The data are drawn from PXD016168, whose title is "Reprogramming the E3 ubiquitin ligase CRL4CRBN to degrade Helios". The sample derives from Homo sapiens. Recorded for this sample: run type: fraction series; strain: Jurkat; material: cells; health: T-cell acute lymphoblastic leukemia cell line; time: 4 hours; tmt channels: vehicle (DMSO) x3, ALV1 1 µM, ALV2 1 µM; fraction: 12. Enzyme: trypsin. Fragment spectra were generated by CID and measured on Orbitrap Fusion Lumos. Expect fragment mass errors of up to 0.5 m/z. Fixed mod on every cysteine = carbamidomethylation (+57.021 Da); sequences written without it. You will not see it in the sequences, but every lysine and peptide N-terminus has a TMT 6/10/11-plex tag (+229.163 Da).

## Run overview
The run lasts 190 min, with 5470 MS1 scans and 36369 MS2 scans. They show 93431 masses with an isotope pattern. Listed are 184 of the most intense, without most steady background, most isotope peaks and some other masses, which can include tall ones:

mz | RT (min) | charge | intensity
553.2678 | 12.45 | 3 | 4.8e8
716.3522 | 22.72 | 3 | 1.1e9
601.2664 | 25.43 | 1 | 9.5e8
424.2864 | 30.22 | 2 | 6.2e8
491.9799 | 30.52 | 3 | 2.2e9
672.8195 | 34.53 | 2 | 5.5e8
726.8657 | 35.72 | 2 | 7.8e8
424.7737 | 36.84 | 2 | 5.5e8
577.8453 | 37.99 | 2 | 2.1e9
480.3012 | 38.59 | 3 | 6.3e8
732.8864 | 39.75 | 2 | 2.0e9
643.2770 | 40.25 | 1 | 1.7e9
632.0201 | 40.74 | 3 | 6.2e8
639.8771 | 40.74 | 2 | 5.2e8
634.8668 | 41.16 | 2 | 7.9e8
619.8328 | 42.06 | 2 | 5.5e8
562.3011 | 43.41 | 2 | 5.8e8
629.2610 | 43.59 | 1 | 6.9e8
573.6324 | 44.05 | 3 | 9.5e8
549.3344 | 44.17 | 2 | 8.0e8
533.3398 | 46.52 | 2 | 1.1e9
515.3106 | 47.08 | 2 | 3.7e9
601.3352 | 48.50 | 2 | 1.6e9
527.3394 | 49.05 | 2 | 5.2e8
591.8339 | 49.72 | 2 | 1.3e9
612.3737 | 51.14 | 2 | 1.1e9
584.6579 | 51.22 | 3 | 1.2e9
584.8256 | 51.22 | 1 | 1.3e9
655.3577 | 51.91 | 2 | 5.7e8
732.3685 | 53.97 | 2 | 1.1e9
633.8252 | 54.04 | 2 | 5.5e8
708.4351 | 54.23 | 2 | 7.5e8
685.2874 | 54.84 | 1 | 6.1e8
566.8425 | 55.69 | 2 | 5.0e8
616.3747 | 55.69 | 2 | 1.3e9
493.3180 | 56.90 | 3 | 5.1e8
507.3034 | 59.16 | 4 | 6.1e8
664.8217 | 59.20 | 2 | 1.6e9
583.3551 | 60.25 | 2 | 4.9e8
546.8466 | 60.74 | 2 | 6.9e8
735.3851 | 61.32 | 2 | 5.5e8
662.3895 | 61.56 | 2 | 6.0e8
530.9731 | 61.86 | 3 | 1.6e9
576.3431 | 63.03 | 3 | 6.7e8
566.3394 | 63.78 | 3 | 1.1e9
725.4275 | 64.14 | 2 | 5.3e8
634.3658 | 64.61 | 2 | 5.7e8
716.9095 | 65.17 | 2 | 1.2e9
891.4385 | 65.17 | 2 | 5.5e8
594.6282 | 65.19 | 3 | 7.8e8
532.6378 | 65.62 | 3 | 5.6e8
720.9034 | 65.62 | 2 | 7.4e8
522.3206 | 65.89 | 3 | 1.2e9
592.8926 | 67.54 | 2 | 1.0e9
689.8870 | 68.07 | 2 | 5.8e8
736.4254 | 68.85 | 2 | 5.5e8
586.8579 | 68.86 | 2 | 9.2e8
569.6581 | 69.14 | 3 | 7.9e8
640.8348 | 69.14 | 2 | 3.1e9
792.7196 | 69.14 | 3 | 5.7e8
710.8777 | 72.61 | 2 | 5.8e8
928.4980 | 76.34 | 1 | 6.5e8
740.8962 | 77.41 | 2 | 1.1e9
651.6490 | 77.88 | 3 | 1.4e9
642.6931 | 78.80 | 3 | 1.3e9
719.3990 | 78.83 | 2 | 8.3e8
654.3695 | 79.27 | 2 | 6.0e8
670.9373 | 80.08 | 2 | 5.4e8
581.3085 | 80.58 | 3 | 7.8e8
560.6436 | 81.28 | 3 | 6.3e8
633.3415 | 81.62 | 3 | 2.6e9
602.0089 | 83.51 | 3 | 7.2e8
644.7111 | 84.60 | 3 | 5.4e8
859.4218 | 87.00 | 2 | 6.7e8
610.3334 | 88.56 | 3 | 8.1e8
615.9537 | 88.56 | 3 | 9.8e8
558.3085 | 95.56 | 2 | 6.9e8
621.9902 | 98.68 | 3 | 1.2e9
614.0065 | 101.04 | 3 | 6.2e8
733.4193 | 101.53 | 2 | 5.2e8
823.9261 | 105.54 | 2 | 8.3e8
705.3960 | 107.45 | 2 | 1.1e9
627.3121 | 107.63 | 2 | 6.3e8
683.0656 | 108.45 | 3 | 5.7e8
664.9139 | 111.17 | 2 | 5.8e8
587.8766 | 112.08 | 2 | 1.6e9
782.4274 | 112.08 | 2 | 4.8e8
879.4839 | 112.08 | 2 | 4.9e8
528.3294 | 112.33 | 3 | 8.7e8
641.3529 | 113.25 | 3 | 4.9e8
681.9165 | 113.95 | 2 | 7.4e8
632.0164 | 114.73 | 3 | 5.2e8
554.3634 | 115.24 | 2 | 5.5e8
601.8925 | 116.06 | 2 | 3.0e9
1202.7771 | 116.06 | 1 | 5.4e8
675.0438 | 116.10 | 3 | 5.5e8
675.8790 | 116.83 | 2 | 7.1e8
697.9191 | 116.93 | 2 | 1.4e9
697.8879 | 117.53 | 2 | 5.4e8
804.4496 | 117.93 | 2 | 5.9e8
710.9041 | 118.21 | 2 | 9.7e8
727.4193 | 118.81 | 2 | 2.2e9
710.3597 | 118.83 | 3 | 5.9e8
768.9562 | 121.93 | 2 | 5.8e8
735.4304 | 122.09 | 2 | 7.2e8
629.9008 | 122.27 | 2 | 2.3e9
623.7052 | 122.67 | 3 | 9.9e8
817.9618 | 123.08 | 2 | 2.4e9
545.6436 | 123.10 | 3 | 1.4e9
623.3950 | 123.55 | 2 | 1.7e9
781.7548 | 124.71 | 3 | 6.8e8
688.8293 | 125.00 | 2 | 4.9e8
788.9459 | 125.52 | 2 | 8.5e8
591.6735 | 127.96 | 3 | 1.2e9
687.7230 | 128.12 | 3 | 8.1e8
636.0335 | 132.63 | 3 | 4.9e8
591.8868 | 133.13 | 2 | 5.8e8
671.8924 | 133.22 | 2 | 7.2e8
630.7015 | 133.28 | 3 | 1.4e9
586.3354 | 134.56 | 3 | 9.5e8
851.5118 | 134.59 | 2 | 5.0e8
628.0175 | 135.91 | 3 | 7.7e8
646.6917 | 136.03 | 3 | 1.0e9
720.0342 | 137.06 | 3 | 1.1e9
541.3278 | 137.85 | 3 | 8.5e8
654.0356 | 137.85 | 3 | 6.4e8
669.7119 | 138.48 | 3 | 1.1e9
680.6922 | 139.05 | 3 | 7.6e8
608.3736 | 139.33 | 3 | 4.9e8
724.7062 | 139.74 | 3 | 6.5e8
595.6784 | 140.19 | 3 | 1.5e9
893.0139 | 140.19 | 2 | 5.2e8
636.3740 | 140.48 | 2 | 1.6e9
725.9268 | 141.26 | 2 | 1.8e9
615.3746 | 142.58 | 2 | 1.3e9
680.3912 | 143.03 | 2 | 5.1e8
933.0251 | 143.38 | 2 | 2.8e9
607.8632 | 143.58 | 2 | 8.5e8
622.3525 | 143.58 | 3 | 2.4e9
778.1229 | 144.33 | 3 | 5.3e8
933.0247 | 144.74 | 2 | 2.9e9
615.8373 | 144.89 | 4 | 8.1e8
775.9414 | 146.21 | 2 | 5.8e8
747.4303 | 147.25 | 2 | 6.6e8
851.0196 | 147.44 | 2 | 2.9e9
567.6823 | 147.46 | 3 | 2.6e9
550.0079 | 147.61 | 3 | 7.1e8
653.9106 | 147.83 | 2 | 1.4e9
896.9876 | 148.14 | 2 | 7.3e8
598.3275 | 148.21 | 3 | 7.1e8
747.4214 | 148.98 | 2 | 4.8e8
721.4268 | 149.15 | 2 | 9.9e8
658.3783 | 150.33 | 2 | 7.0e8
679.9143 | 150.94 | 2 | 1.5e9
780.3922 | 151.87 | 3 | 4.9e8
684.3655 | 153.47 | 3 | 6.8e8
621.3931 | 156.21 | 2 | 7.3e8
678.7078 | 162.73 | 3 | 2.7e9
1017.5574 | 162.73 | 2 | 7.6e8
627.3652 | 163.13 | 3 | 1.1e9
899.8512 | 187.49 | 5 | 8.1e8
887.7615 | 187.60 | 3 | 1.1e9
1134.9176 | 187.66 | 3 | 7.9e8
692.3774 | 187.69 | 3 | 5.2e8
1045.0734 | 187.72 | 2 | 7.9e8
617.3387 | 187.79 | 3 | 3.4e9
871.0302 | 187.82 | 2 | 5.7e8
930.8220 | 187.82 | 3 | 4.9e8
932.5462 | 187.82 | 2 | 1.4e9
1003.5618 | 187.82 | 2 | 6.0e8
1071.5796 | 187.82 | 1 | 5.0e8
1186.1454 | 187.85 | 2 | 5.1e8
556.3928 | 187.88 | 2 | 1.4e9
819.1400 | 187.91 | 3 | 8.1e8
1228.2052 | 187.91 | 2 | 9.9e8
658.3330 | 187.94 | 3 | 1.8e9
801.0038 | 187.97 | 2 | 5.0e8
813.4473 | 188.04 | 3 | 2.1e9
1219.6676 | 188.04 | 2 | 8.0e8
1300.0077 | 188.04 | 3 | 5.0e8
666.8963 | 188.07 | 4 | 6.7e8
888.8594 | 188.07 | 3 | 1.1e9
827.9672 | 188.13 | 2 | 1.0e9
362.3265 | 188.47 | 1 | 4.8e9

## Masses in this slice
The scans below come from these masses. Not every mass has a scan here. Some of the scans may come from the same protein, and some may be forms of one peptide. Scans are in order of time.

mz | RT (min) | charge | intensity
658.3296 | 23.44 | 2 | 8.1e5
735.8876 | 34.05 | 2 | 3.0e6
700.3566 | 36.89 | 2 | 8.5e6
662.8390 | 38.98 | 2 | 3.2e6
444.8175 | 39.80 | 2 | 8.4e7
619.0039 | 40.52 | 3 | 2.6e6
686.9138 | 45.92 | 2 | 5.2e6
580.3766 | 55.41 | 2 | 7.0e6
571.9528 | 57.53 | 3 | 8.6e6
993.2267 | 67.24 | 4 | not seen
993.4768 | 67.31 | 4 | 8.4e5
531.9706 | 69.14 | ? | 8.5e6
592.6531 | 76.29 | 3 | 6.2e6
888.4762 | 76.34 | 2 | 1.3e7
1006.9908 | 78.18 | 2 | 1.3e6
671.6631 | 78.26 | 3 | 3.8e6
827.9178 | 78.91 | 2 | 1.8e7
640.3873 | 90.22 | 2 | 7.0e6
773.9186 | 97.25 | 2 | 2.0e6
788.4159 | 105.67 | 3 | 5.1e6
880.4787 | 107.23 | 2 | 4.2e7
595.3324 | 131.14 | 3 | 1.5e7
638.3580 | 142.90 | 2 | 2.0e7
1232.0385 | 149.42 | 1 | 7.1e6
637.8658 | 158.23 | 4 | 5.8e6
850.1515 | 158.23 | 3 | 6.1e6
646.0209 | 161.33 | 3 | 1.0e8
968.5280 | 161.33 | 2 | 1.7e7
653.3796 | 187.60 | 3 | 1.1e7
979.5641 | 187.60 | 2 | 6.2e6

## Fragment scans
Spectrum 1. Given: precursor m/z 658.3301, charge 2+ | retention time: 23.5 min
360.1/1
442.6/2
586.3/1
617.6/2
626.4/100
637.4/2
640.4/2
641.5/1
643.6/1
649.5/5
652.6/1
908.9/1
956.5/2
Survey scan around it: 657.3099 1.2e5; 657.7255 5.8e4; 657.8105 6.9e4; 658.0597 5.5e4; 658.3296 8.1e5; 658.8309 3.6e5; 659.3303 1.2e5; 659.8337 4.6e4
Candidate: SLM[Oxidation]YSEANR (0.60)
Annotation: 360.1 = y3 +ANR; 956.5 = b6; 649.5 = p-H2O^2+

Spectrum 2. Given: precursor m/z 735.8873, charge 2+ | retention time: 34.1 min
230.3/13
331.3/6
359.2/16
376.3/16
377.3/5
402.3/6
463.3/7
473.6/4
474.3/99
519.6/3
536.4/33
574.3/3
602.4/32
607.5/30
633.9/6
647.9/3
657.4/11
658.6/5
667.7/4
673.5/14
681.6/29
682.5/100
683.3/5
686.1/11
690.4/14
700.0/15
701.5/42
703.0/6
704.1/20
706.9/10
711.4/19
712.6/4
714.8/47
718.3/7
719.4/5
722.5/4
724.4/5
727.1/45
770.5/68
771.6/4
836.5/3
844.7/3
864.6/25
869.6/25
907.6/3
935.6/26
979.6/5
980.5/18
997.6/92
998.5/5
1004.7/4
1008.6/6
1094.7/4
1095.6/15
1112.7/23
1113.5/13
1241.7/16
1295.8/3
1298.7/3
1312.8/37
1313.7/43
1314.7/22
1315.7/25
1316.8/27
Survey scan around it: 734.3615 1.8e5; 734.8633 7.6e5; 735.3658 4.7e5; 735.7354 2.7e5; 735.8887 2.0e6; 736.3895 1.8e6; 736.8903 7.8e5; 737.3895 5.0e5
Candidate: EDQVYACK (0.99)
Annotation: 376.3 = y1 +K; 536.4 = y2 +C; 607.5 = y3 +A; 770.5 = y4 +Y; 869.6 = y5 +V; 997.6 = y6 +Q; 1112.7 = y7 +D; 359.2 = b1 +E; 474.3 = b2 +D; 602.4 = b3 +Q; 701.5 = b4 +V; 864.6 = b5 +Y; 935.6 = b6 +A; 1095.6 = b7 +C; 979.6 = y6-H2O; 980.5 = y6-NH3; 1094.7 = y7-H2O; 331.3 = a1; 574.3 = a3; 673.5 = a4; 836.5 = a5; 907.6 = a6; 727.1 = p-H2O^2+; 377.3 = y1 isotope; 771.6 = y4 isotope; 998.5 = y6 isotope; 1113.5 = y7 isotope

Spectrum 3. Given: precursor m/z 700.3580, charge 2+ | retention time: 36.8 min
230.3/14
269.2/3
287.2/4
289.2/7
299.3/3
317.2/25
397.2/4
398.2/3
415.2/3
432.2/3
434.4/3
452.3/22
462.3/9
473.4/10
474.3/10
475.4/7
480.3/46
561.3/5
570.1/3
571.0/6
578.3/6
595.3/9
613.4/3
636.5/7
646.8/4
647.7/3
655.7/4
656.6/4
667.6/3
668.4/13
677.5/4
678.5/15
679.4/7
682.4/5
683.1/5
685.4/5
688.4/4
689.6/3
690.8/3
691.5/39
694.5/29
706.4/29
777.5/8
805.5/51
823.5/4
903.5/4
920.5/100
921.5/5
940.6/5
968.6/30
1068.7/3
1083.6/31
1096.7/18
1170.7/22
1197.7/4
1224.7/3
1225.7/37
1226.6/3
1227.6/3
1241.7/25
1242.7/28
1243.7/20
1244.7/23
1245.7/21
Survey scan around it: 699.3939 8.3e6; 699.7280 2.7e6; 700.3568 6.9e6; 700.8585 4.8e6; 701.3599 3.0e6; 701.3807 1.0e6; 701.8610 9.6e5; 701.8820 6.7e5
Candidate: SYPEVYQER (0.99)
Annotation: 432.2 = y3 +QER; 595.3 = y4 +Y; 694.5 = y5 +V; 823.5 = y6 +E; 920.5 = y7 +P; 1083.6 = y8 +Y; 317.2 = b1 +S; 480.3 = b2 +Y; 706.4 = b4 +PE; 805.5 = b5 +V; 968.6 = b6 +Y; 1096.7 = b7 +Q; 1225.7 = b8 +E; 287.2 = y2-NH3; 415.2 = y3-NH3; 578.3 = y4-NH3; 677.5 = y5-NH3; 903.5 = y7-NH3; 462.3 = b2-H2O; 688.4 = b4-H2O; 452.3 = a2; 678.5 = a4; 777.5 = a5; 940.6 = a6; 1068.7 = a7; 1197.7 = a8; 691.5 = p-H2O^2+; 921.5 = y7 isotope; 1226.6 = b8 isotope

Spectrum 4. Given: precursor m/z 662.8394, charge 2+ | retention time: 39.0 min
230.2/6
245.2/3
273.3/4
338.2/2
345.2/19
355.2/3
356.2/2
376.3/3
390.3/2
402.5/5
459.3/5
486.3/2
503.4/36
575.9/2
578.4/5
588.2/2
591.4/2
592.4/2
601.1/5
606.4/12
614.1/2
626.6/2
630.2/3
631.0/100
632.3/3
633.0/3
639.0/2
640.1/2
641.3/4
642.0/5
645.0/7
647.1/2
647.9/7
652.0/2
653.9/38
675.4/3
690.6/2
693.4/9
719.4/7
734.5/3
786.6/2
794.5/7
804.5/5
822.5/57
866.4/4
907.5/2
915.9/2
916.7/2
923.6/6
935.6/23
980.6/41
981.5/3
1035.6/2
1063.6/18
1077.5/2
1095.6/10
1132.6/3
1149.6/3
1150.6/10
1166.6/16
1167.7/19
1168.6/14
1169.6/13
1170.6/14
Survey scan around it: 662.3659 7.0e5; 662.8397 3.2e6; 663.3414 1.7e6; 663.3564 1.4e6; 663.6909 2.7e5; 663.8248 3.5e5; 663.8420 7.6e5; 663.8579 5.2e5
Candidate: DGGFSELQSR (0.99)
Annotation: 390.3 = y3 +QSR; 503.4 = y4 +L; 632.3 = y5 +E; 719.4 = y6 +S; 866.4 = y7 +F; 923.6 = y8 +G; 980.6 = y9 +G; 345.2 = b1 +D; 459.3 = b3 +GG; 606.4 = b4 +F; 693.4 = b5 +S; 822.5 = b6 +E; 935.6 = b7 +L; 1063.6 = b8 +Q; 1150.6 = b9 +S; 245.2 = y2-NH3; 486.3 = y4-NH3; 675.4 = b5-H2O; 804.5 = b6-H2O; 1132.6 = b9-H2O; 578.4 = a4; 794.5 = a6; 907.5 = a7; 1035.6 = a8; 653.9 = p-H2O^2+; 981.5 = y9 isotope

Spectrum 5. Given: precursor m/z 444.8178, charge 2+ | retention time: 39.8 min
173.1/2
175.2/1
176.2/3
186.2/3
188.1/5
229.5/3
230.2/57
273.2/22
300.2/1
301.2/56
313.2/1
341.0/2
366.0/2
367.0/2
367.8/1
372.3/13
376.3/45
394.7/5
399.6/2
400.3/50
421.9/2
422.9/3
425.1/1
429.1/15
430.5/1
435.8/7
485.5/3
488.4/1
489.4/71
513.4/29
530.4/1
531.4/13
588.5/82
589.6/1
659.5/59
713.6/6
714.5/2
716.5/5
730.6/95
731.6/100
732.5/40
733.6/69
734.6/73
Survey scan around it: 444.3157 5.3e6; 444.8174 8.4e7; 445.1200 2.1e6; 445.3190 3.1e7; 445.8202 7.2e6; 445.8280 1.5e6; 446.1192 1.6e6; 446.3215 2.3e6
Candidate: unknown

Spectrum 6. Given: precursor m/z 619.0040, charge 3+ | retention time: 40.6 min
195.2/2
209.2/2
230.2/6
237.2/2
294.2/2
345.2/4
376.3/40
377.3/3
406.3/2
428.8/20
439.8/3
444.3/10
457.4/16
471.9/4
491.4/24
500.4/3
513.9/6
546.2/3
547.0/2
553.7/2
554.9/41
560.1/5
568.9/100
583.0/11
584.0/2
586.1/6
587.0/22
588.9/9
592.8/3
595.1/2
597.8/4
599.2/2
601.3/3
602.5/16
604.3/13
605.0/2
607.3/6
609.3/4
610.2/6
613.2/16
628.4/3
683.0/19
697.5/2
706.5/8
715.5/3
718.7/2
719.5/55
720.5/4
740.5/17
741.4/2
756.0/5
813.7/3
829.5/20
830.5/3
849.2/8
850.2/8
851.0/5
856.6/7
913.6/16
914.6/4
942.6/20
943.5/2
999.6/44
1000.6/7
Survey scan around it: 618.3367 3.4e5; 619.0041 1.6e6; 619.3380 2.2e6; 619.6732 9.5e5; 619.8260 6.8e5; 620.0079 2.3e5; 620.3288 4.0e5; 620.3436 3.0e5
Candidate: DVPSSNIGHVEDK (0.99)
Annotation: 376.3 = y1 +K; 491.4 = y2 +D; 719.5 = y4 +VE; 856.6 = y5 +H; 428.8 = y5^2+; 913.6 = y6 +G; 457.4 = y6^2+; 513.9 = y7^2+ +I; 706.5 = y11^2+; 756.0 = y12^2+ +V; 345.2 = b1 +D; 444.3 = b2 +V; 628.4 = b4 +PS; 715.5 = b5 +S; 829.5 = b6 +N; 942.6 = b7 +I; 471.9 = b7^2+; 999.6 = b8 +G; 500.4 = b8^2+; 568.9 = b9^2+ +H; 683.0 = b11^2+ +VE; 740.5 = b12^2+ +D; 602.5 = y3-H2O; 406.3 = b6-H2O^2+; 613.2 = p-H2O^3+; 377.3 = y1 isotope; 720.5 = y4 isotope; 830.5 = b6 isotope; 914.6 = y6 isotope; 943.5 = b7 isotope; 1000.6 = b8 isotope

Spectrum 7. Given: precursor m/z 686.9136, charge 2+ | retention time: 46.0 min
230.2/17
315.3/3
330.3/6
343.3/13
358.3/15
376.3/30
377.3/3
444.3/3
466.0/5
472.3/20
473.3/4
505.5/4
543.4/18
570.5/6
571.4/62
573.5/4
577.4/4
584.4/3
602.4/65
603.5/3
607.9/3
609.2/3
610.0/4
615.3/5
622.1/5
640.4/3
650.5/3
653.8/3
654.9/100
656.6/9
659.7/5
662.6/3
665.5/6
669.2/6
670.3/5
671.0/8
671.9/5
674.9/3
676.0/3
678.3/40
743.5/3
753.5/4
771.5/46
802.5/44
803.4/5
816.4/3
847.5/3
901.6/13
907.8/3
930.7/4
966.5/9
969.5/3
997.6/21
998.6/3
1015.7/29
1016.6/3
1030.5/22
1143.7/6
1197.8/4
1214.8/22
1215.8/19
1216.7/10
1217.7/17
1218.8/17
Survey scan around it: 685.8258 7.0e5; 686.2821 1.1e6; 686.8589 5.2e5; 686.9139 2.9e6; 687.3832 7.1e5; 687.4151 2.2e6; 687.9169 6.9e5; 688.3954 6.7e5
Candidate: QNVLSPEK (0.98)
Annotation: 376.3 = y1 +K; 505.5 = y2 +E; 602.4 = y3 +P; 802.5 = y5 +LS; 901.6 = y6 +V; 1015.7 = y7 +N; 358.3 = b1 +Q; 472.3 = b2 +N; 571.4 = b3 +V; 771.5 = b5 +LS; 997.6 = b7 +PE; 584.4 = y3-H2O; 753.5 = b5-H2O; 330.3 = a1; 444.3 = a2; 543.4 = a3; 743.5 = a5; 678.3 = p-H2O^2+; 377.3 = y1 isotope; 473.3 = b2 isotope; 603.5 = y3 isotope; 803.4 = y5 isotope; 1016.6 = y7 isotope

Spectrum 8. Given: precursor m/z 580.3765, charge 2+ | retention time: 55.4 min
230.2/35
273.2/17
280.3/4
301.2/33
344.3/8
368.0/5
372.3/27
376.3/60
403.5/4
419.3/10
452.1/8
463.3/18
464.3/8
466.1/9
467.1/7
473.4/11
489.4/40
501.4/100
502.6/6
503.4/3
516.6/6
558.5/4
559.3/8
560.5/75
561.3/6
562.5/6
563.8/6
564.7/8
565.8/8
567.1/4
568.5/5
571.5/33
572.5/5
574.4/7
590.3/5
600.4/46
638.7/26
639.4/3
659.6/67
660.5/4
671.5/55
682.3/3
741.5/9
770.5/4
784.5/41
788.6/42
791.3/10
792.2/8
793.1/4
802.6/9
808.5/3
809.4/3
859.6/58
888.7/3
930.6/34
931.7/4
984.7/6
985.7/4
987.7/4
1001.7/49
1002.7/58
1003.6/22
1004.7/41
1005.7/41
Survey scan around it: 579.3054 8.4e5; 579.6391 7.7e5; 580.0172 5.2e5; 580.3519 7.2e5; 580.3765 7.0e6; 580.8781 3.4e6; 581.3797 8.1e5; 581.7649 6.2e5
Candidate: AAEVALK (0.98)
Annotation: 376.3 = y1 +K; 489.4 = y2 +L; 560.5 = y3 +A; 659.6 = y4 +V; 788.6 = y5 +E; 859.6 = y6 +A; 301.2 = b1 +A; 372.3 = b2 +A; 501.4 = b3 +E; 600.4 = b4 +V; 671.5 = b5 +A; 784.5 = b6 +L; 770.5 = y5-H2O; 273.2 = a1; 344.3 = a2; 473.4 = a3; 571.5 = p-H2O^2+; 561.3 = y3 isotope; 660.5 = y4 isotope

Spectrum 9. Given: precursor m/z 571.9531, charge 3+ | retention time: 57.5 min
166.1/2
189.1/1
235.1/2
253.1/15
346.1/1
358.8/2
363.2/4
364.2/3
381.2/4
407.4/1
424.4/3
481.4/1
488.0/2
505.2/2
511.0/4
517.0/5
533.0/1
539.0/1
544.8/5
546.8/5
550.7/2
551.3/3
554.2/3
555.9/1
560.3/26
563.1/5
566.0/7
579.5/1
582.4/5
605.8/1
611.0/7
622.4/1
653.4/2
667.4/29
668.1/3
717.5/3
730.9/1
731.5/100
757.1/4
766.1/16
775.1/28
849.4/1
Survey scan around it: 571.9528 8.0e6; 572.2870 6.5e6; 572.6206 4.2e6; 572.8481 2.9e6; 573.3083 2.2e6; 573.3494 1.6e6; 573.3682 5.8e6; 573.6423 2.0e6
Candidate: VLHHMGGMAGLQSM[Oxidation] (0.99)
Annotation: 253.1 = y2 +SM[Oxidation]; 381.2 = y3 +Q; 551.3 = y5 +GL; 358.8 = b4^2+; 546.8 = b8^2+; 582.4 = b9^2+ +A; 611.0 = b10^2+ +G; 667.4 = b11^2+ +L; 731.5 = b12^2+ +Q; 775.1 = b13^2+ +S; 363.2 = y3-H2O; 766.1 = b13-H2O^2+

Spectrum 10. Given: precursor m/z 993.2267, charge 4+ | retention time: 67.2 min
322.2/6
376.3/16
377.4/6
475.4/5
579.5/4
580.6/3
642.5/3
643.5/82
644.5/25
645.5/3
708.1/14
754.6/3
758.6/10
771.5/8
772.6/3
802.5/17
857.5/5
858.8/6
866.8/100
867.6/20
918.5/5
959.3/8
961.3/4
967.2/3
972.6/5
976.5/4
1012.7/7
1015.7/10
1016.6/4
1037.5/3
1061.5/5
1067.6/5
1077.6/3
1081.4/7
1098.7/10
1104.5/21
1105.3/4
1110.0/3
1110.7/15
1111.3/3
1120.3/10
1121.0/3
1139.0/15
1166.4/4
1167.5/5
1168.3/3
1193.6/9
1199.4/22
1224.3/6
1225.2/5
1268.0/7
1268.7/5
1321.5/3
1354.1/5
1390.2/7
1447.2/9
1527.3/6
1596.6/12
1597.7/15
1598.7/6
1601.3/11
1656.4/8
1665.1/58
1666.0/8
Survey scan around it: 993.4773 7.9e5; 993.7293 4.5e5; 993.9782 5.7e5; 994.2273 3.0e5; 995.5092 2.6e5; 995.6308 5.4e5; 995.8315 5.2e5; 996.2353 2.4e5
Candidate: KQEAQNEQTSEPSNMDGNSGDADCFQPAVK (0.99)
Annotation: 376.3 = y1 +K; 475.4 = y2 +V; 643.5 = y4 +PA; 322.2 = y4^2+; 771.5 = y5 +Q; 918.5 = y6 +F; 1193.6 = y8 +DC; 1120.3 = y19^2+; 579.5 = b6^2+; 708.1 = b8^2+ +EQ; 758.6 = b9^2+ +T; 866.8 = b11^2+ +SE; 1015.7 = b14^2+ +PSN; 1139.0 = b16^2+ +MD; 1224.3 = b18^2+ +GN; 754.6 = y5-NH3; 1061.5 = y7-NH3; 1268.7 = b7-H2O; 644.5 = y4 isotope; 772.6 = y5 isotope

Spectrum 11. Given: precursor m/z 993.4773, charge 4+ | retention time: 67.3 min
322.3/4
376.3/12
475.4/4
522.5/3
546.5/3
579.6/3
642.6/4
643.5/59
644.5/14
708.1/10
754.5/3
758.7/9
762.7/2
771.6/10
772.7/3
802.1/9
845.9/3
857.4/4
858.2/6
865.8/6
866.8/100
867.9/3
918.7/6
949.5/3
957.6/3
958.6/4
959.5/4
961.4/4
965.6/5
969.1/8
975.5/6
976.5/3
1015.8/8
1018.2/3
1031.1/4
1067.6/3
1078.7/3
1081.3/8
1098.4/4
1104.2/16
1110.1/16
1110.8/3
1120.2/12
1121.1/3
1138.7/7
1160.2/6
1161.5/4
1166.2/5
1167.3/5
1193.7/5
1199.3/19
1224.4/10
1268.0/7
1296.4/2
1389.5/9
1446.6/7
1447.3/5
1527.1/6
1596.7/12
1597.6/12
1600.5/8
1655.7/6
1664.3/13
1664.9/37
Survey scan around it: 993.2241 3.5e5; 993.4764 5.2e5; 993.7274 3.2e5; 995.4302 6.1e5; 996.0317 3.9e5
Candidate: KQEAQNEQTSEPSNMDGNSGDADCFQPAVK picked at isotope +1 (0.80); or KQEAQN[Deamidated]EQTSEPSNMDGNSGDADCFQPAVK (0.10)
The extra dalton could be deamidation or an isotope peak.
Annotation (top candidate): 376.3 = y1 +K; 475.4 = y2 +V; 546.5 = y3 +A; 643.5 = y4 +P; 322.3 = y4^2+; 771.6 = y5 +Q; 918.7 = y6 +F; 1078.7 = y7 +C; 1193.7 = y8 +D; 1120.2 = y19^2+; 522.5 = b5^2+; 579.6 = b6^2+ +N; 708.1 = b8^2+ +EQ; 758.7 = b9^2+ +T; 802.1 = b10^2+ +S; 866.8 = b11^2+ +E; 958.6 = b13^2+ +PS; 1081.3 = b15^2+ +NM; 1138.7 = b16^2+ +D; 1167.3 = b17^2+ +G; 1224.4 = b18^2+ +N; 1268.0 = b19^2+ +S; 1296.4 = b20^2+ +G; 1389.5 = b22^2+ +DA; 1527.1 = b24^2+ +DC; 1600.5 = b25^2+ +F; 1664.3 = b26^2+ +Q; 754.5 = y5-NH3; 644.5 = y4 isotope; 772.7 = y5 isotope

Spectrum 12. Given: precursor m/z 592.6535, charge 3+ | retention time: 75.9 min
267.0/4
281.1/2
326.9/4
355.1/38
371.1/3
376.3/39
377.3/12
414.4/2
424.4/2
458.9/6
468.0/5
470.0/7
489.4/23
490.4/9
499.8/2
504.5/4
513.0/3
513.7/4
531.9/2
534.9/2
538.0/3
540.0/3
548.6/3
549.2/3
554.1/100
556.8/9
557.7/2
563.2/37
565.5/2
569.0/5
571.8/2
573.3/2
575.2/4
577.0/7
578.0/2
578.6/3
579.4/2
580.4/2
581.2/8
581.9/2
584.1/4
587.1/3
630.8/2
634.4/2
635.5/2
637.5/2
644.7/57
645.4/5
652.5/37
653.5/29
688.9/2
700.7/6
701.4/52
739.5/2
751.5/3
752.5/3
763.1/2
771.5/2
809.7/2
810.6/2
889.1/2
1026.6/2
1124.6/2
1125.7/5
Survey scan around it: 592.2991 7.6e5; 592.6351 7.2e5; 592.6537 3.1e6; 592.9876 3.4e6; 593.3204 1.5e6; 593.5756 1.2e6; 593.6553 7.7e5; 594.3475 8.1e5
Candidate: SVTGGM[Oxidation]CSVYLK (0.99)
Annotation: 376.3 = y1 +K; 489.4 = y2 +L; 652.5 = y3 +Y; 751.5 = y4 +V; 573.3 = y7^2+ +M[Oxidation]CS; 470.0 = b7^2+; 1124.6 = b9 +SV; 563.2 = b9^2+; 644.7 = b10^2+ +Y; 634.4 = y3-H2O; 554.1 = b9-H2O^2+; 377.3 = y1 isotope; 490.4 = y2 isotope

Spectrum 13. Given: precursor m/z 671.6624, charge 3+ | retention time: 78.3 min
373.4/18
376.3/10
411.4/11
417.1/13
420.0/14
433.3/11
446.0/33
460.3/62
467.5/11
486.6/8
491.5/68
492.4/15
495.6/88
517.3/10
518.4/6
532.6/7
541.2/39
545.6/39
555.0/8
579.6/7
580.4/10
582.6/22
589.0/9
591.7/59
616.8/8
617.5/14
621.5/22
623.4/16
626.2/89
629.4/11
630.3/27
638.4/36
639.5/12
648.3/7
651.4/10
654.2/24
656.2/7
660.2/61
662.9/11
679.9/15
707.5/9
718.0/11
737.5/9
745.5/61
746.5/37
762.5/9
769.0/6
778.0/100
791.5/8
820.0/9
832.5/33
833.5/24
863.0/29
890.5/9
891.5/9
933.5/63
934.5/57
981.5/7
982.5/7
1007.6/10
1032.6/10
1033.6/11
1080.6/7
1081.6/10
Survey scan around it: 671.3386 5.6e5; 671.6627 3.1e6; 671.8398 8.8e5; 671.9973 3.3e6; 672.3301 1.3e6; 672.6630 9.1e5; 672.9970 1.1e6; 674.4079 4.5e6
Candidate: YVSQNCVTSPMNIDR (0.99)
Annotation: 517.3 = y4; 648.3 = y5 +M; 745.5 = y6 +P; 373.4 = y6^2+; 832.5 = y7 +S; 417.1 = y7^2+; 933.5 = y8 +T; 467.5 = y8^2+; 1032.6 = y9 +V; 654.2 = y11^2+ +NC; 718.0 = y12^2+ +Q; 579.6 = b3 +YVS; 707.5 = b4 +Q; 981.5 = b6 +NC; 1080.6 = b7 +V; 541.2 = b7^2+; 591.7 = b8^2+ +T; 630.3 = y5-H2O; 582.6 = b8-H2O^2+; 626.2 = b9-H2O^2+; 746.5 = y6 isotope

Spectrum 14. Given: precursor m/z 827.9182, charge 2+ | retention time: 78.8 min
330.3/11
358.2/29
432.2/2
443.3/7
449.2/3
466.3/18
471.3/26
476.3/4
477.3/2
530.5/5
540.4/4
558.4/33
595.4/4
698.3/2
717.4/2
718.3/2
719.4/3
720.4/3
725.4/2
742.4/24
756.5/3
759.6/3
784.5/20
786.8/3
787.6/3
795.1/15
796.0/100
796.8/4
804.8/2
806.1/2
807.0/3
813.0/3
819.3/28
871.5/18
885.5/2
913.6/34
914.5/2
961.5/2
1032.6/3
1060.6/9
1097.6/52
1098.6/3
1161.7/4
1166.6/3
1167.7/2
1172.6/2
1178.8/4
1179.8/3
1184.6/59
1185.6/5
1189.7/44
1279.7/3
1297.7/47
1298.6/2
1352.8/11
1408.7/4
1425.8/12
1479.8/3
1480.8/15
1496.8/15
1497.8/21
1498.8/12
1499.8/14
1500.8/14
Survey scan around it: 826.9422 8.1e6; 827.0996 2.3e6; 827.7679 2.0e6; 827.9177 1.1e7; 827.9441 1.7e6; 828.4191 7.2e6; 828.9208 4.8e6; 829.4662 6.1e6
Candidate: QISPEEFEYQR (0.99)
Annotation: 466.3 = y3 +YQR; 595.4 = y4 +E; 742.4 = y5 +F; 871.5 = y6 +E; 1097.6 = y8 +PE; 1184.6 = y9 +S; 1297.7 = y10 +I; 358.2 = b1 +Q; 471.3 = b2 +I; 558.4 = b3 +S; 784.5 = b5 +PE; 913.6 = b6 +E; 1060.6 = b7 +F; 1189.7 = b8 +E; 1352.8 = b9 +Y; 1480.8 = b10 +Q; 449.2 = y3-NH3; 725.4 = y5-NH3; 1166.6 = y9-H2O; 1279.7 = y10-H2O; 540.4 = b3-H2O; 1172.6 = b8-NH3; 330.3 = a1; 443.3 = a2; 530.5 = a3; 756.5 = a5; 885.5 = a6; 1032.6 = a7; 1161.7 = a8; 819.3 = p-H2O^2+; 914.5 = b6 isotope; 1098.6 = y8 isotope; 1185.6 = y9 isotope; 1298.6 = y10 isotope

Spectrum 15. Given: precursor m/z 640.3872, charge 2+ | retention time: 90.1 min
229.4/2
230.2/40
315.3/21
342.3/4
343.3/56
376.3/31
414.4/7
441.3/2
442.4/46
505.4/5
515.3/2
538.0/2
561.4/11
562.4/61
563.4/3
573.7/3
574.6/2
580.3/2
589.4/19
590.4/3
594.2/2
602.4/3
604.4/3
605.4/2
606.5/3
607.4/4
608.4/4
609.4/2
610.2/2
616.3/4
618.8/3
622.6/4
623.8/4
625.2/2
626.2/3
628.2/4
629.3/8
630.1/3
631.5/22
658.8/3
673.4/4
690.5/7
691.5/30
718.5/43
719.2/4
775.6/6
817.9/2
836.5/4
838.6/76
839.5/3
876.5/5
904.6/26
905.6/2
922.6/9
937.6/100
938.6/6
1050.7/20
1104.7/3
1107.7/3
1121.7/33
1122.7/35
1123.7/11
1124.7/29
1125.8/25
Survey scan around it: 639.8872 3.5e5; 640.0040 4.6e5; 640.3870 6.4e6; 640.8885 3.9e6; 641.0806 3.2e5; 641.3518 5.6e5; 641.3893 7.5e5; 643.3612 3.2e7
Candidate: LVFGEEK (0.85); or LVFEGEK (0.05)
The order of two neighbouring residues is in doubt.
Annotation (top candidate): 376.3 = y1 +K; 505.4 = y2 +E; 691.5 = y4 +GE; 838.6 = y5 +F; 937.6 = y6 +V; 343.3 = b1 +L; 442.4 = b2 +V; 589.4 = b3 +F; 775.6 = b5 +GE; 904.6 = b6 +E; 616.3 = y3-H2O; 673.4 = y4-H2O; 315.3 = a1; 414.4 = a2; 561.4 = a3; 876.5 = a6; 631.5 = p-H2O^2+; 590.4 = b3 isotope; 839.5 = y5 isotope; 905.6 = b6 isotope; 938.6 = y6 isotope

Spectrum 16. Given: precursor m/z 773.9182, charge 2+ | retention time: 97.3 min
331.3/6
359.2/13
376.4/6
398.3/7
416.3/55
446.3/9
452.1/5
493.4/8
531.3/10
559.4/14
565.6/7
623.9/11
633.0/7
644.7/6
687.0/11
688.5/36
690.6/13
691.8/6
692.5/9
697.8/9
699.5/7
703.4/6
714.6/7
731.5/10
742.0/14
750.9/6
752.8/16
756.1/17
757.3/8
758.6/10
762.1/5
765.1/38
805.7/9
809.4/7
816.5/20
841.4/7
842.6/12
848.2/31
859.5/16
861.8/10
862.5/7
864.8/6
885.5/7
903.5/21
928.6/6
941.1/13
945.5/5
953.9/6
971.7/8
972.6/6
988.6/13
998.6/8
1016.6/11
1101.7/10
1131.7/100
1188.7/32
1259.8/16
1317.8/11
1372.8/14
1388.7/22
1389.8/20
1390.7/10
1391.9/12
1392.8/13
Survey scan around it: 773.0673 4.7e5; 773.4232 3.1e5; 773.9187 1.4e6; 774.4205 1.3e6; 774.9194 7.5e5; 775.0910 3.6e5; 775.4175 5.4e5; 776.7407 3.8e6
Candidate: ESLEQSIDQLR (0.99)
Annotation: 416.3 = y3 +QLR; 531.3 = y4 +D; 731.5 = y6 +SI; 859.5 = y7 +Q; 988.6 = y8 +E; 1101.7 = y9 +L; 1188.7 = y10 +S; 359.2 = b1 +E; 446.3 = b2 +S; 559.4 = b3 +L; 688.5 = b4 +E; 816.5 = b5 +Q; 903.5 = b6 +S; 1016.6 = b7 +I; 1131.7 = b8 +D; 1259.8 = b9 +Q; 1372.8 = b10 +L; 398.3 = y3-H2O; 714.6 = y6-NH3; 841.4 = y7-H2O; 842.6 = y7-NH3; 885.5 = b6-H2O; 998.6 = b7-H2O; 331.3 = a1; 765.1 = p-H2O^2+

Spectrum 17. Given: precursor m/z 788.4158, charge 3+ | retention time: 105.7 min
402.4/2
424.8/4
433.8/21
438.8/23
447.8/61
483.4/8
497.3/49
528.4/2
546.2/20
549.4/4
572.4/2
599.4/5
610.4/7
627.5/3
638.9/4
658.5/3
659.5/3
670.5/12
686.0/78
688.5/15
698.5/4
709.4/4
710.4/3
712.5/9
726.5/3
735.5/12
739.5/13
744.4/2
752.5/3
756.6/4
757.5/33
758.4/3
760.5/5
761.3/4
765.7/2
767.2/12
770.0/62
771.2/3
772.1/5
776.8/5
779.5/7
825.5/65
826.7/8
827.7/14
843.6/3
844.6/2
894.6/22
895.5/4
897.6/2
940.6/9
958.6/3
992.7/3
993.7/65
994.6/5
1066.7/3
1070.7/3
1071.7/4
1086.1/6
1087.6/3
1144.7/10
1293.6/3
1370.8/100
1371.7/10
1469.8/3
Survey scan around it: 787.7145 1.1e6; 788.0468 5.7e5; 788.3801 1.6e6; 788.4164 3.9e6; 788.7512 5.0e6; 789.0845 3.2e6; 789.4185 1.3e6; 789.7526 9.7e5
Candidate: LQGAASHVPEGFDPTGPAGLGR (0.99)
Annotation: 402.4 = y4; 627.5 = y7 +GPA; 825.5 = y9 +PT; 940.6 = y10 +D; 1087.6 = y11 +F; 1144.7 = y12 +G; 1370.8 = y14 +PE; 686.0 = y14^2+; 1469.8 = y15 +V; 735.5 = y15^2+; 528.4 = b3 +LQG; 599.4 = b4 +A; 670.5 = b5 +A; 757.5 = b6 +S; 894.6 = b7 +H; 447.8 = b7^2+; 993.7 = b8 +V; 497.3 = b8^2+; 546.2 = b9^2+ +P; 638.9 = b11^2+ +EG; 712.5 = b12^2+ +F; 770.0 = b13^2+ +D; 897.6 = b16^2+ +PTG; 1066.7 = b20^2+; 739.5 = b6-H2O; 438.8 = b7-H2O^2+; 758.4 = b6 isotope; 826.7 = y9 isotope; 895.5 = b7 isotope; 994.6 = b8 isotope; 1371.7 = y14 isotope

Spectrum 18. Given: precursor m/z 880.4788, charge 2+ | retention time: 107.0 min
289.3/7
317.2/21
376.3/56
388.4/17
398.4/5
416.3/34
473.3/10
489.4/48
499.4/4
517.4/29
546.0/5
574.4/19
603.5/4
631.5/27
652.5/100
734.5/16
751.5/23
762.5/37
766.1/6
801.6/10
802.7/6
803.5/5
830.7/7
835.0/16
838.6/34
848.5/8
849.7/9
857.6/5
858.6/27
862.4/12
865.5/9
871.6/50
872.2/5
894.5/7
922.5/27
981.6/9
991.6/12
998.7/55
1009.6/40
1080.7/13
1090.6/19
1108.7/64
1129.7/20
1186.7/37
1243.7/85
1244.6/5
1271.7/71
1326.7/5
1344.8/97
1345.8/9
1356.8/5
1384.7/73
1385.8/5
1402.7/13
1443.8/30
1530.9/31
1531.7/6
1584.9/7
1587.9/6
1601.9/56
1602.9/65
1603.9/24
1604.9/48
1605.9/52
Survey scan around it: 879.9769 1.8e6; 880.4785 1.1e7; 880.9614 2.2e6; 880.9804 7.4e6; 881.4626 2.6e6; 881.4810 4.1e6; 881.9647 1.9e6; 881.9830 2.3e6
Compared with scan 12, the neutral mass is about 16.00 Da lighter. Recurring here: that scan's y1, y3 and y4. Moved by the same mass: scan 12's b9 to 1108.7.
Candidate: SVTGGMCSVYLK (0.99)
Annotation: 376.3 = y1 +K; 652.5 = y3 +YL; 751.5 = y4 +V; 838.6 = y5 +S; 998.7 = y6 +C; 1129.7 = y7 +M; 1186.7 = y8 +G; 1243.7 = y9 +G; 1344.8 = y10 +T; 1443.8 = y11 +V; 317.2 = b1 +S; 416.3 = b2 +V; 517.4 = b3 +T; 574.4 = b4 +G; 631.5 = b5 +G; 762.5 = b6 +M; 922.5 = b7 +C; 1009.6 = b8 +S; 1108.7 = b9 +V; 1271.7 = b10 +Y; 1384.7 = b11 +L; 981.6 = y6-NH3; 1326.7 = y10-H2O; 398.4 = b2-H2O; 499.4 = b3-H2O; 991.6 = b8-H2O; 1090.6 = b9-H2O; 289.3 = a1; 388.4 = a2; 603.5 = a5; 894.5 = a7; 1356.8 = a11; 489.4 = y2 or a3; 734.5 = y4-NH3 or a6; 871.6 = p-H2O^2+; 1244.6 = y9 isotope; 1345.8 = y10 isotope; 1385.8 = b11 isotope

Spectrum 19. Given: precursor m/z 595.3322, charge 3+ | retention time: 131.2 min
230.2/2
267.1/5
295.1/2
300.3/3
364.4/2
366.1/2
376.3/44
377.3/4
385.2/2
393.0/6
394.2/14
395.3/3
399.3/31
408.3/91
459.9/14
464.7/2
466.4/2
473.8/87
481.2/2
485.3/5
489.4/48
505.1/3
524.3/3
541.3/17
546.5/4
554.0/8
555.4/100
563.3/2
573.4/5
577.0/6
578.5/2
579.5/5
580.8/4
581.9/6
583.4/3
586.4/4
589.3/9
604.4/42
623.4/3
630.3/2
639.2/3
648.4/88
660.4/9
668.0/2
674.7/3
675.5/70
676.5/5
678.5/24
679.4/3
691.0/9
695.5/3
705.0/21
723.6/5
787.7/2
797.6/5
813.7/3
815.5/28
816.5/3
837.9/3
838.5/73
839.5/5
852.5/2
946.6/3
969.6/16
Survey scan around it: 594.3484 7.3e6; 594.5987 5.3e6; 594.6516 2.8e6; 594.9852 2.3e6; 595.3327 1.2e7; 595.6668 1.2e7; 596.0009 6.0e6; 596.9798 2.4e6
Candidate: FTISHMYADIK (0.99)
Annotation: 376.3 = y1 +K; 489.4 = y2 +I; 604.4 = y3 +D; 675.5 = y4 +A; 838.5 = y5 +Y; 969.6 = y6 +M; 485.3 = y6^2+; 554.0 = y7^2+ +H; 678.5 = b4; 815.5 = b5 +H; 408.3 = b5^2+; 946.6 = b6 +M; 473.8 = b6^2+; 555.4 = b7^2+ +Y; 648.4 = b9^2+ +AD; 586.4 = y3-H2O; 573.4 = b3-H2O; 660.4 = b4-H2O; 676.5 = y4 isotope; 679.4 = b4 isotope; 816.5 = b5 isotope; 839.5 = y5 isotope

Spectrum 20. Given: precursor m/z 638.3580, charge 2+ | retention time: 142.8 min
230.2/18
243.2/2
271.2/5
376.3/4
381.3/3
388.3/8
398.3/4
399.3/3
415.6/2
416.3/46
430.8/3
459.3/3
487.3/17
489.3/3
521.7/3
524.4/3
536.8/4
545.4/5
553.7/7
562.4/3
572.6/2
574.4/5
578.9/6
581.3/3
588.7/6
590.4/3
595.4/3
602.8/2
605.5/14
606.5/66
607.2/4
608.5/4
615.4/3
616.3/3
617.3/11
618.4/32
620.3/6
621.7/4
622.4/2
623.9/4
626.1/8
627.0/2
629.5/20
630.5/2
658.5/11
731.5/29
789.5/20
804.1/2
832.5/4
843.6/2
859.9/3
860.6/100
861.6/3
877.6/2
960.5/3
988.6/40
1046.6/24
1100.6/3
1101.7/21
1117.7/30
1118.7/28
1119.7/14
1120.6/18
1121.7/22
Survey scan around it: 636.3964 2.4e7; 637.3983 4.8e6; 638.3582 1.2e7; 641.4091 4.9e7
Candidate: WAMLEQIR (0.99)
Annotation: 545.4 = y4; 658.5 = y5 +L; 789.5 = y6 +M; 860.6 = y7 +A; 487.3 = b2 +WA; 618.4 = b3 +M; 731.5 = b4 +L; 988.6 = b6 +EQ; 1101.7 = b7 +I; 271.2 = y2-NH3; 398.3 = y3-H2O; 843.6 = y7-NH3; 388.3 = a1; 459.3 = a2; 590.4 = a3; 832.5 = a5; 416.3 = y3 or b1; 629.5 = p-H2O^2+; 861.6 = y7 isotope

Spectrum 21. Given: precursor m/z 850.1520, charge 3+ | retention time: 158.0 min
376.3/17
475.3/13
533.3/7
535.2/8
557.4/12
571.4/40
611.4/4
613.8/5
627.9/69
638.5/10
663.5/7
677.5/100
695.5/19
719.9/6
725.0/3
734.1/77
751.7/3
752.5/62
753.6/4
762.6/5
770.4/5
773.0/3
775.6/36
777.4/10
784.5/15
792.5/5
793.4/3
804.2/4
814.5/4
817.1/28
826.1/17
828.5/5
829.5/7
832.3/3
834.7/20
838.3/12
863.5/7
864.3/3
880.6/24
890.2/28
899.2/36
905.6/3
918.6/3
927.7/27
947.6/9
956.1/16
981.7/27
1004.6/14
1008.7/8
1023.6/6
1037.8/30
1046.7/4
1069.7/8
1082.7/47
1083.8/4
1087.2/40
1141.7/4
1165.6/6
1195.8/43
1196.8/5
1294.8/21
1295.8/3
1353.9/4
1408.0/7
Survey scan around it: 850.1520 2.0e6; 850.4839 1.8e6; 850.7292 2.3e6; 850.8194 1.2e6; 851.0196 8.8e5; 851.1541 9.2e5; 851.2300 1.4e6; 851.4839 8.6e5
Candidate: TSDISTLGHLVITTQGGYVK (0.99)
Annotation: 376.3 = y1 +K; 475.3 = y2 +V; 638.5 = y3 +Y; 695.5 = y4 +G; 752.5 = y5 +G; 880.6 = y6 +Q; 981.7 = y7 +T; 1082.7 = y8 +T; 1195.8 = y9 +I; 1294.8 = y10 +V; 1408.0 = y11 +L; 773.0 = y12^2+ +H; 1008.7 = y17^2+; 533.3 = b3 +TSD; 947.6 = b7; 1004.6 = b8 +G; 1141.7 = b9 +H; 571.4 = b9^2+; 627.9 = b10^2+ +L; 1353.9 = b11 +V; 734.1 = b12^2+ +I; 784.5 = b13^2+ +T; 899.2 = b15^2+ +TQ; 927.7 = b16^2+ +G; 956.1 = b17^2+ +G; 1037.8 = b18^2+ +Y; 1087.2 = b19^2+ +V; 863.5 = y6-NH3; 792.5 = y13-H2O^2+; 725.0 = b12-H2O^2+; 775.6 = b13-H2O^2+; 826.1 = b14-H2O^2+; 890.2 = b15-H2O^2+; 918.6 = b16-H2O^2+; 677.5 = b11^2+ or y4-H2O; 753.6 = y5 isotope; 864.3 = y6-NH3 isotope; 1083.8 = y8 isotope; 1196.8 = y9 isotope; 1295.8 = y10 isotope

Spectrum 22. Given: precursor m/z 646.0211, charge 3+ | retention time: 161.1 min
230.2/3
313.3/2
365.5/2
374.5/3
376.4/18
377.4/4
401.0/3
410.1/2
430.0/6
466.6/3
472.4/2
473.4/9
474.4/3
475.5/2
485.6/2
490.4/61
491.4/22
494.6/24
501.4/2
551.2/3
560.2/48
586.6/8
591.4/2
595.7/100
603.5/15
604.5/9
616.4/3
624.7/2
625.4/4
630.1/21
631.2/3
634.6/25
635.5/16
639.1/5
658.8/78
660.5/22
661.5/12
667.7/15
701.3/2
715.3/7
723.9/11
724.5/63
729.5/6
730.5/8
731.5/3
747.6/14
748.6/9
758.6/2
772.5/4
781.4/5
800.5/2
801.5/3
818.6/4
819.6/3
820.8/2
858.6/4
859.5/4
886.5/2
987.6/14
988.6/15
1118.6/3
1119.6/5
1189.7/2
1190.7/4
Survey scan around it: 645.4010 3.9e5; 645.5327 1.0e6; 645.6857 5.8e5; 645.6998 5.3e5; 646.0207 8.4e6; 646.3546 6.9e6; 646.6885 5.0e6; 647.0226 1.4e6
Candidate: SAIDLEEMASGLNK (0.99)
Annotation: 376.4 = y1 +K; 490.4 = y2 +N; 603.5 = y3 +L; 660.5 = y4 +G; 747.6 = y5 +S; 374.5 = y5^2+; 818.6 = y6 +A; 501.4 = b3 +SAI; 616.4 = b4 +D; 858.6 = b6 +LE; 987.6 = b7 +E; 494.6 = b7^2+; 1118.6 = b8 +M; 560.2 = b8^2+; 1189.7 = b9 +A; 595.7 = b9^2+; 639.1 = b10^2+ +S; 667.7 = b11^2+ +G; 723.9 = b12^2+ +L; 472.4 = y2-H2O; 730.5 = y5-NH3; 1190.7 = y9-NH3; 586.6 = b9-H2O^2+; 630.1 = b10-H2O^2+; 473.4 = a3; 377.4 = y1 isotope; 491.4 = y2 isotope; 661.5 = y4 isotope; 731.5 = y5-NH3 isotope; 748.6 = y5 isotope

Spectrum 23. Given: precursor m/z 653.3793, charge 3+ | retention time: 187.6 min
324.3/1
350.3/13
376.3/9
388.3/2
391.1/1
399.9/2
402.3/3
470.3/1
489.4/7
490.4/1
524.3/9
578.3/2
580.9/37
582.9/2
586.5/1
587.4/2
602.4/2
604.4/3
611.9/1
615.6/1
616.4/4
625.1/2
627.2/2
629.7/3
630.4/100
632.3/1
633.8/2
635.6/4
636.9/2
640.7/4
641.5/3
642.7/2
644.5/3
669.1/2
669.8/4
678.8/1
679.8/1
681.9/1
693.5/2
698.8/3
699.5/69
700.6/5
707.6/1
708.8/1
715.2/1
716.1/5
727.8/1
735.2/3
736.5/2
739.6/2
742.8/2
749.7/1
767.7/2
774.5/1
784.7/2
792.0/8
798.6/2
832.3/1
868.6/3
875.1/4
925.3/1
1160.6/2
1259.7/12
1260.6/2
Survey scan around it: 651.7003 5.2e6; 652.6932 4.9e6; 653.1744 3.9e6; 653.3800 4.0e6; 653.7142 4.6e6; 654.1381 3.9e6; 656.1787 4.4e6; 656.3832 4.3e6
Candidate: NCEPM[Oxidation]IGLVPILK (0.99)
Annotation: 376.3 = y1 +K; 489.4 = y2 +L; 602.4 = y3 +I; 699.5 = y4 +P; 350.3 = y4^2+; 524.3 = b7^2+; 580.9 = b8^2+ +L; 1259.7 = b9 +V; 630.4 = b9^2+; 792.0 = b12^2+ +PIL; 669.8 = b10-H2O^2+; 490.4 = y2 isotope; 700.6 = y4 isotope; 1260.6 = b9 isotope

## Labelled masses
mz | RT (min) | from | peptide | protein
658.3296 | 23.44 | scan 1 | SLM[Oxidation]YSEANR (uncertain) | BIRC6, if the peptide is right
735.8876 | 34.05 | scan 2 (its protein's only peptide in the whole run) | EDQVYACK | RASSF3 (rests on one peptide)
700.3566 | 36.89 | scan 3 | SYPEVYQER | DEPDC1B
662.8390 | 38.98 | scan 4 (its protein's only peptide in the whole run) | DGGFSELQSR | MTBP (rests on one peptide)
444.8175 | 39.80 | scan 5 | unlabelled | -
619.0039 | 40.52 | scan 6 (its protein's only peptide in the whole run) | DVPSSNIGHVEDK | LAX1 (rests on one peptide)
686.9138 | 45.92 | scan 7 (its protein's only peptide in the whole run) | QNVLSPEK | PEX1 (rests on one peptide)
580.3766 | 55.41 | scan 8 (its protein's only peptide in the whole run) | AAEVALK | TARBP2 (rests on one peptide)
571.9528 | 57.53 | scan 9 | VLHHMGGMAGLQSM[Oxidation] | SRP54
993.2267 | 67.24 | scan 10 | KQEAQNEQTSEPSNMDGNSGDADCFQPAVK | GTF2H1
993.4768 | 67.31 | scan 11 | KQEAQNEQTSEPSNMDGNSGDADCFQPAVK picked at isotope +1 (uncertain) | GTF2H1
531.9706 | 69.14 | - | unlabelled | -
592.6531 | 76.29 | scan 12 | SVTGGM[Oxidation]CSVYLK | SUPT5H
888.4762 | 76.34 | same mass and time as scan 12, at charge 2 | SVTGGM[Oxidation]CSVYLK | SUPT5H
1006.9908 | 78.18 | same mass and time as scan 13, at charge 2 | YVSQNCVTSPMNIDR | EHMT1
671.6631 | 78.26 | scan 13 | YVSQNCVTSPMNIDR | EHMT1
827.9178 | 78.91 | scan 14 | QISPEEFEYQR | DEPDC1B
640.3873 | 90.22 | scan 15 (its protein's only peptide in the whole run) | LVFGEEK | NFATC4 (rests on one peptide)
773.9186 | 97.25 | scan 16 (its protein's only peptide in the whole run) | ESLEQSIDQLR | CEP128 (rests on one peptide)
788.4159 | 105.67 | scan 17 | LQGAASHVPEGFDPTGPAGLGR | EHMT1
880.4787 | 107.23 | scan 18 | SVTGGMCSVYLK | SUPT5H
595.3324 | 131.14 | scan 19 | FTISHMYADIK | GTF2H1
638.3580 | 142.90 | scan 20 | WAMLEQIR | BIRC6
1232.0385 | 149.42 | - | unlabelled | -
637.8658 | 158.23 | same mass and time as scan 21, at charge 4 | TSDISTLGHLVITTQGGYVK | BIRC6
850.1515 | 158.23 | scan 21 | TSDISTLGHLVITTQGGYVK | BIRC6
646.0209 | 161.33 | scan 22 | SAIDLEEMASGLNK | SRP54
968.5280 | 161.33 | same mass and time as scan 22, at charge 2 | SAIDLEEMASGLNK | SRP54
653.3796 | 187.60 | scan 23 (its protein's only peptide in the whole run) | NCEPM[Oxidation]IGLVPILK | MRPS7 (rests on one peptide)
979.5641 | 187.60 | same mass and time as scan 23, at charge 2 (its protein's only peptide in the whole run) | NCEPM[Oxidation]IGLVPILK | MRPS7 (rests on one peptide)

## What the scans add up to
- Scans 3 and 14: 2 peptides of DEP domain-containing protein 1B (DEPDC1B, Q8WUY9). These scans cover residues 434-444 and 480-488 of its 529 residues.
- Scans 9 and 22: 2 peptides of Signal recognition particle subunit SRP54 (SRP54, P61011). These scans cover residues 58-71 and 470-483 of its 504 residues.
- Scans 10, 11 and 19: 2 peptides of General transcription factor IIH subunit 1 (GTF2H1, P32780). These scans cover residues 41-51 and 321-350 of its 548 residues.
- Scans 13 and 17: 2 peptides of Histone-lysine N-methyltransferase EHMT1 (EHMT1, Q9H9B1). These scans cover residues 685-706 and 1040-1054 of its 1298 residues.
- Scans 20 and 21: 2 peptides of Dual E2 ubiquitin-conjugating enzyme/E3 ubiquitin-protein ligase BIRC6 (BIRC6, Q9NR09). These scans cover residues 894-913 and 4738-4745 of its 4857 residues. Scan 1 may belong here too.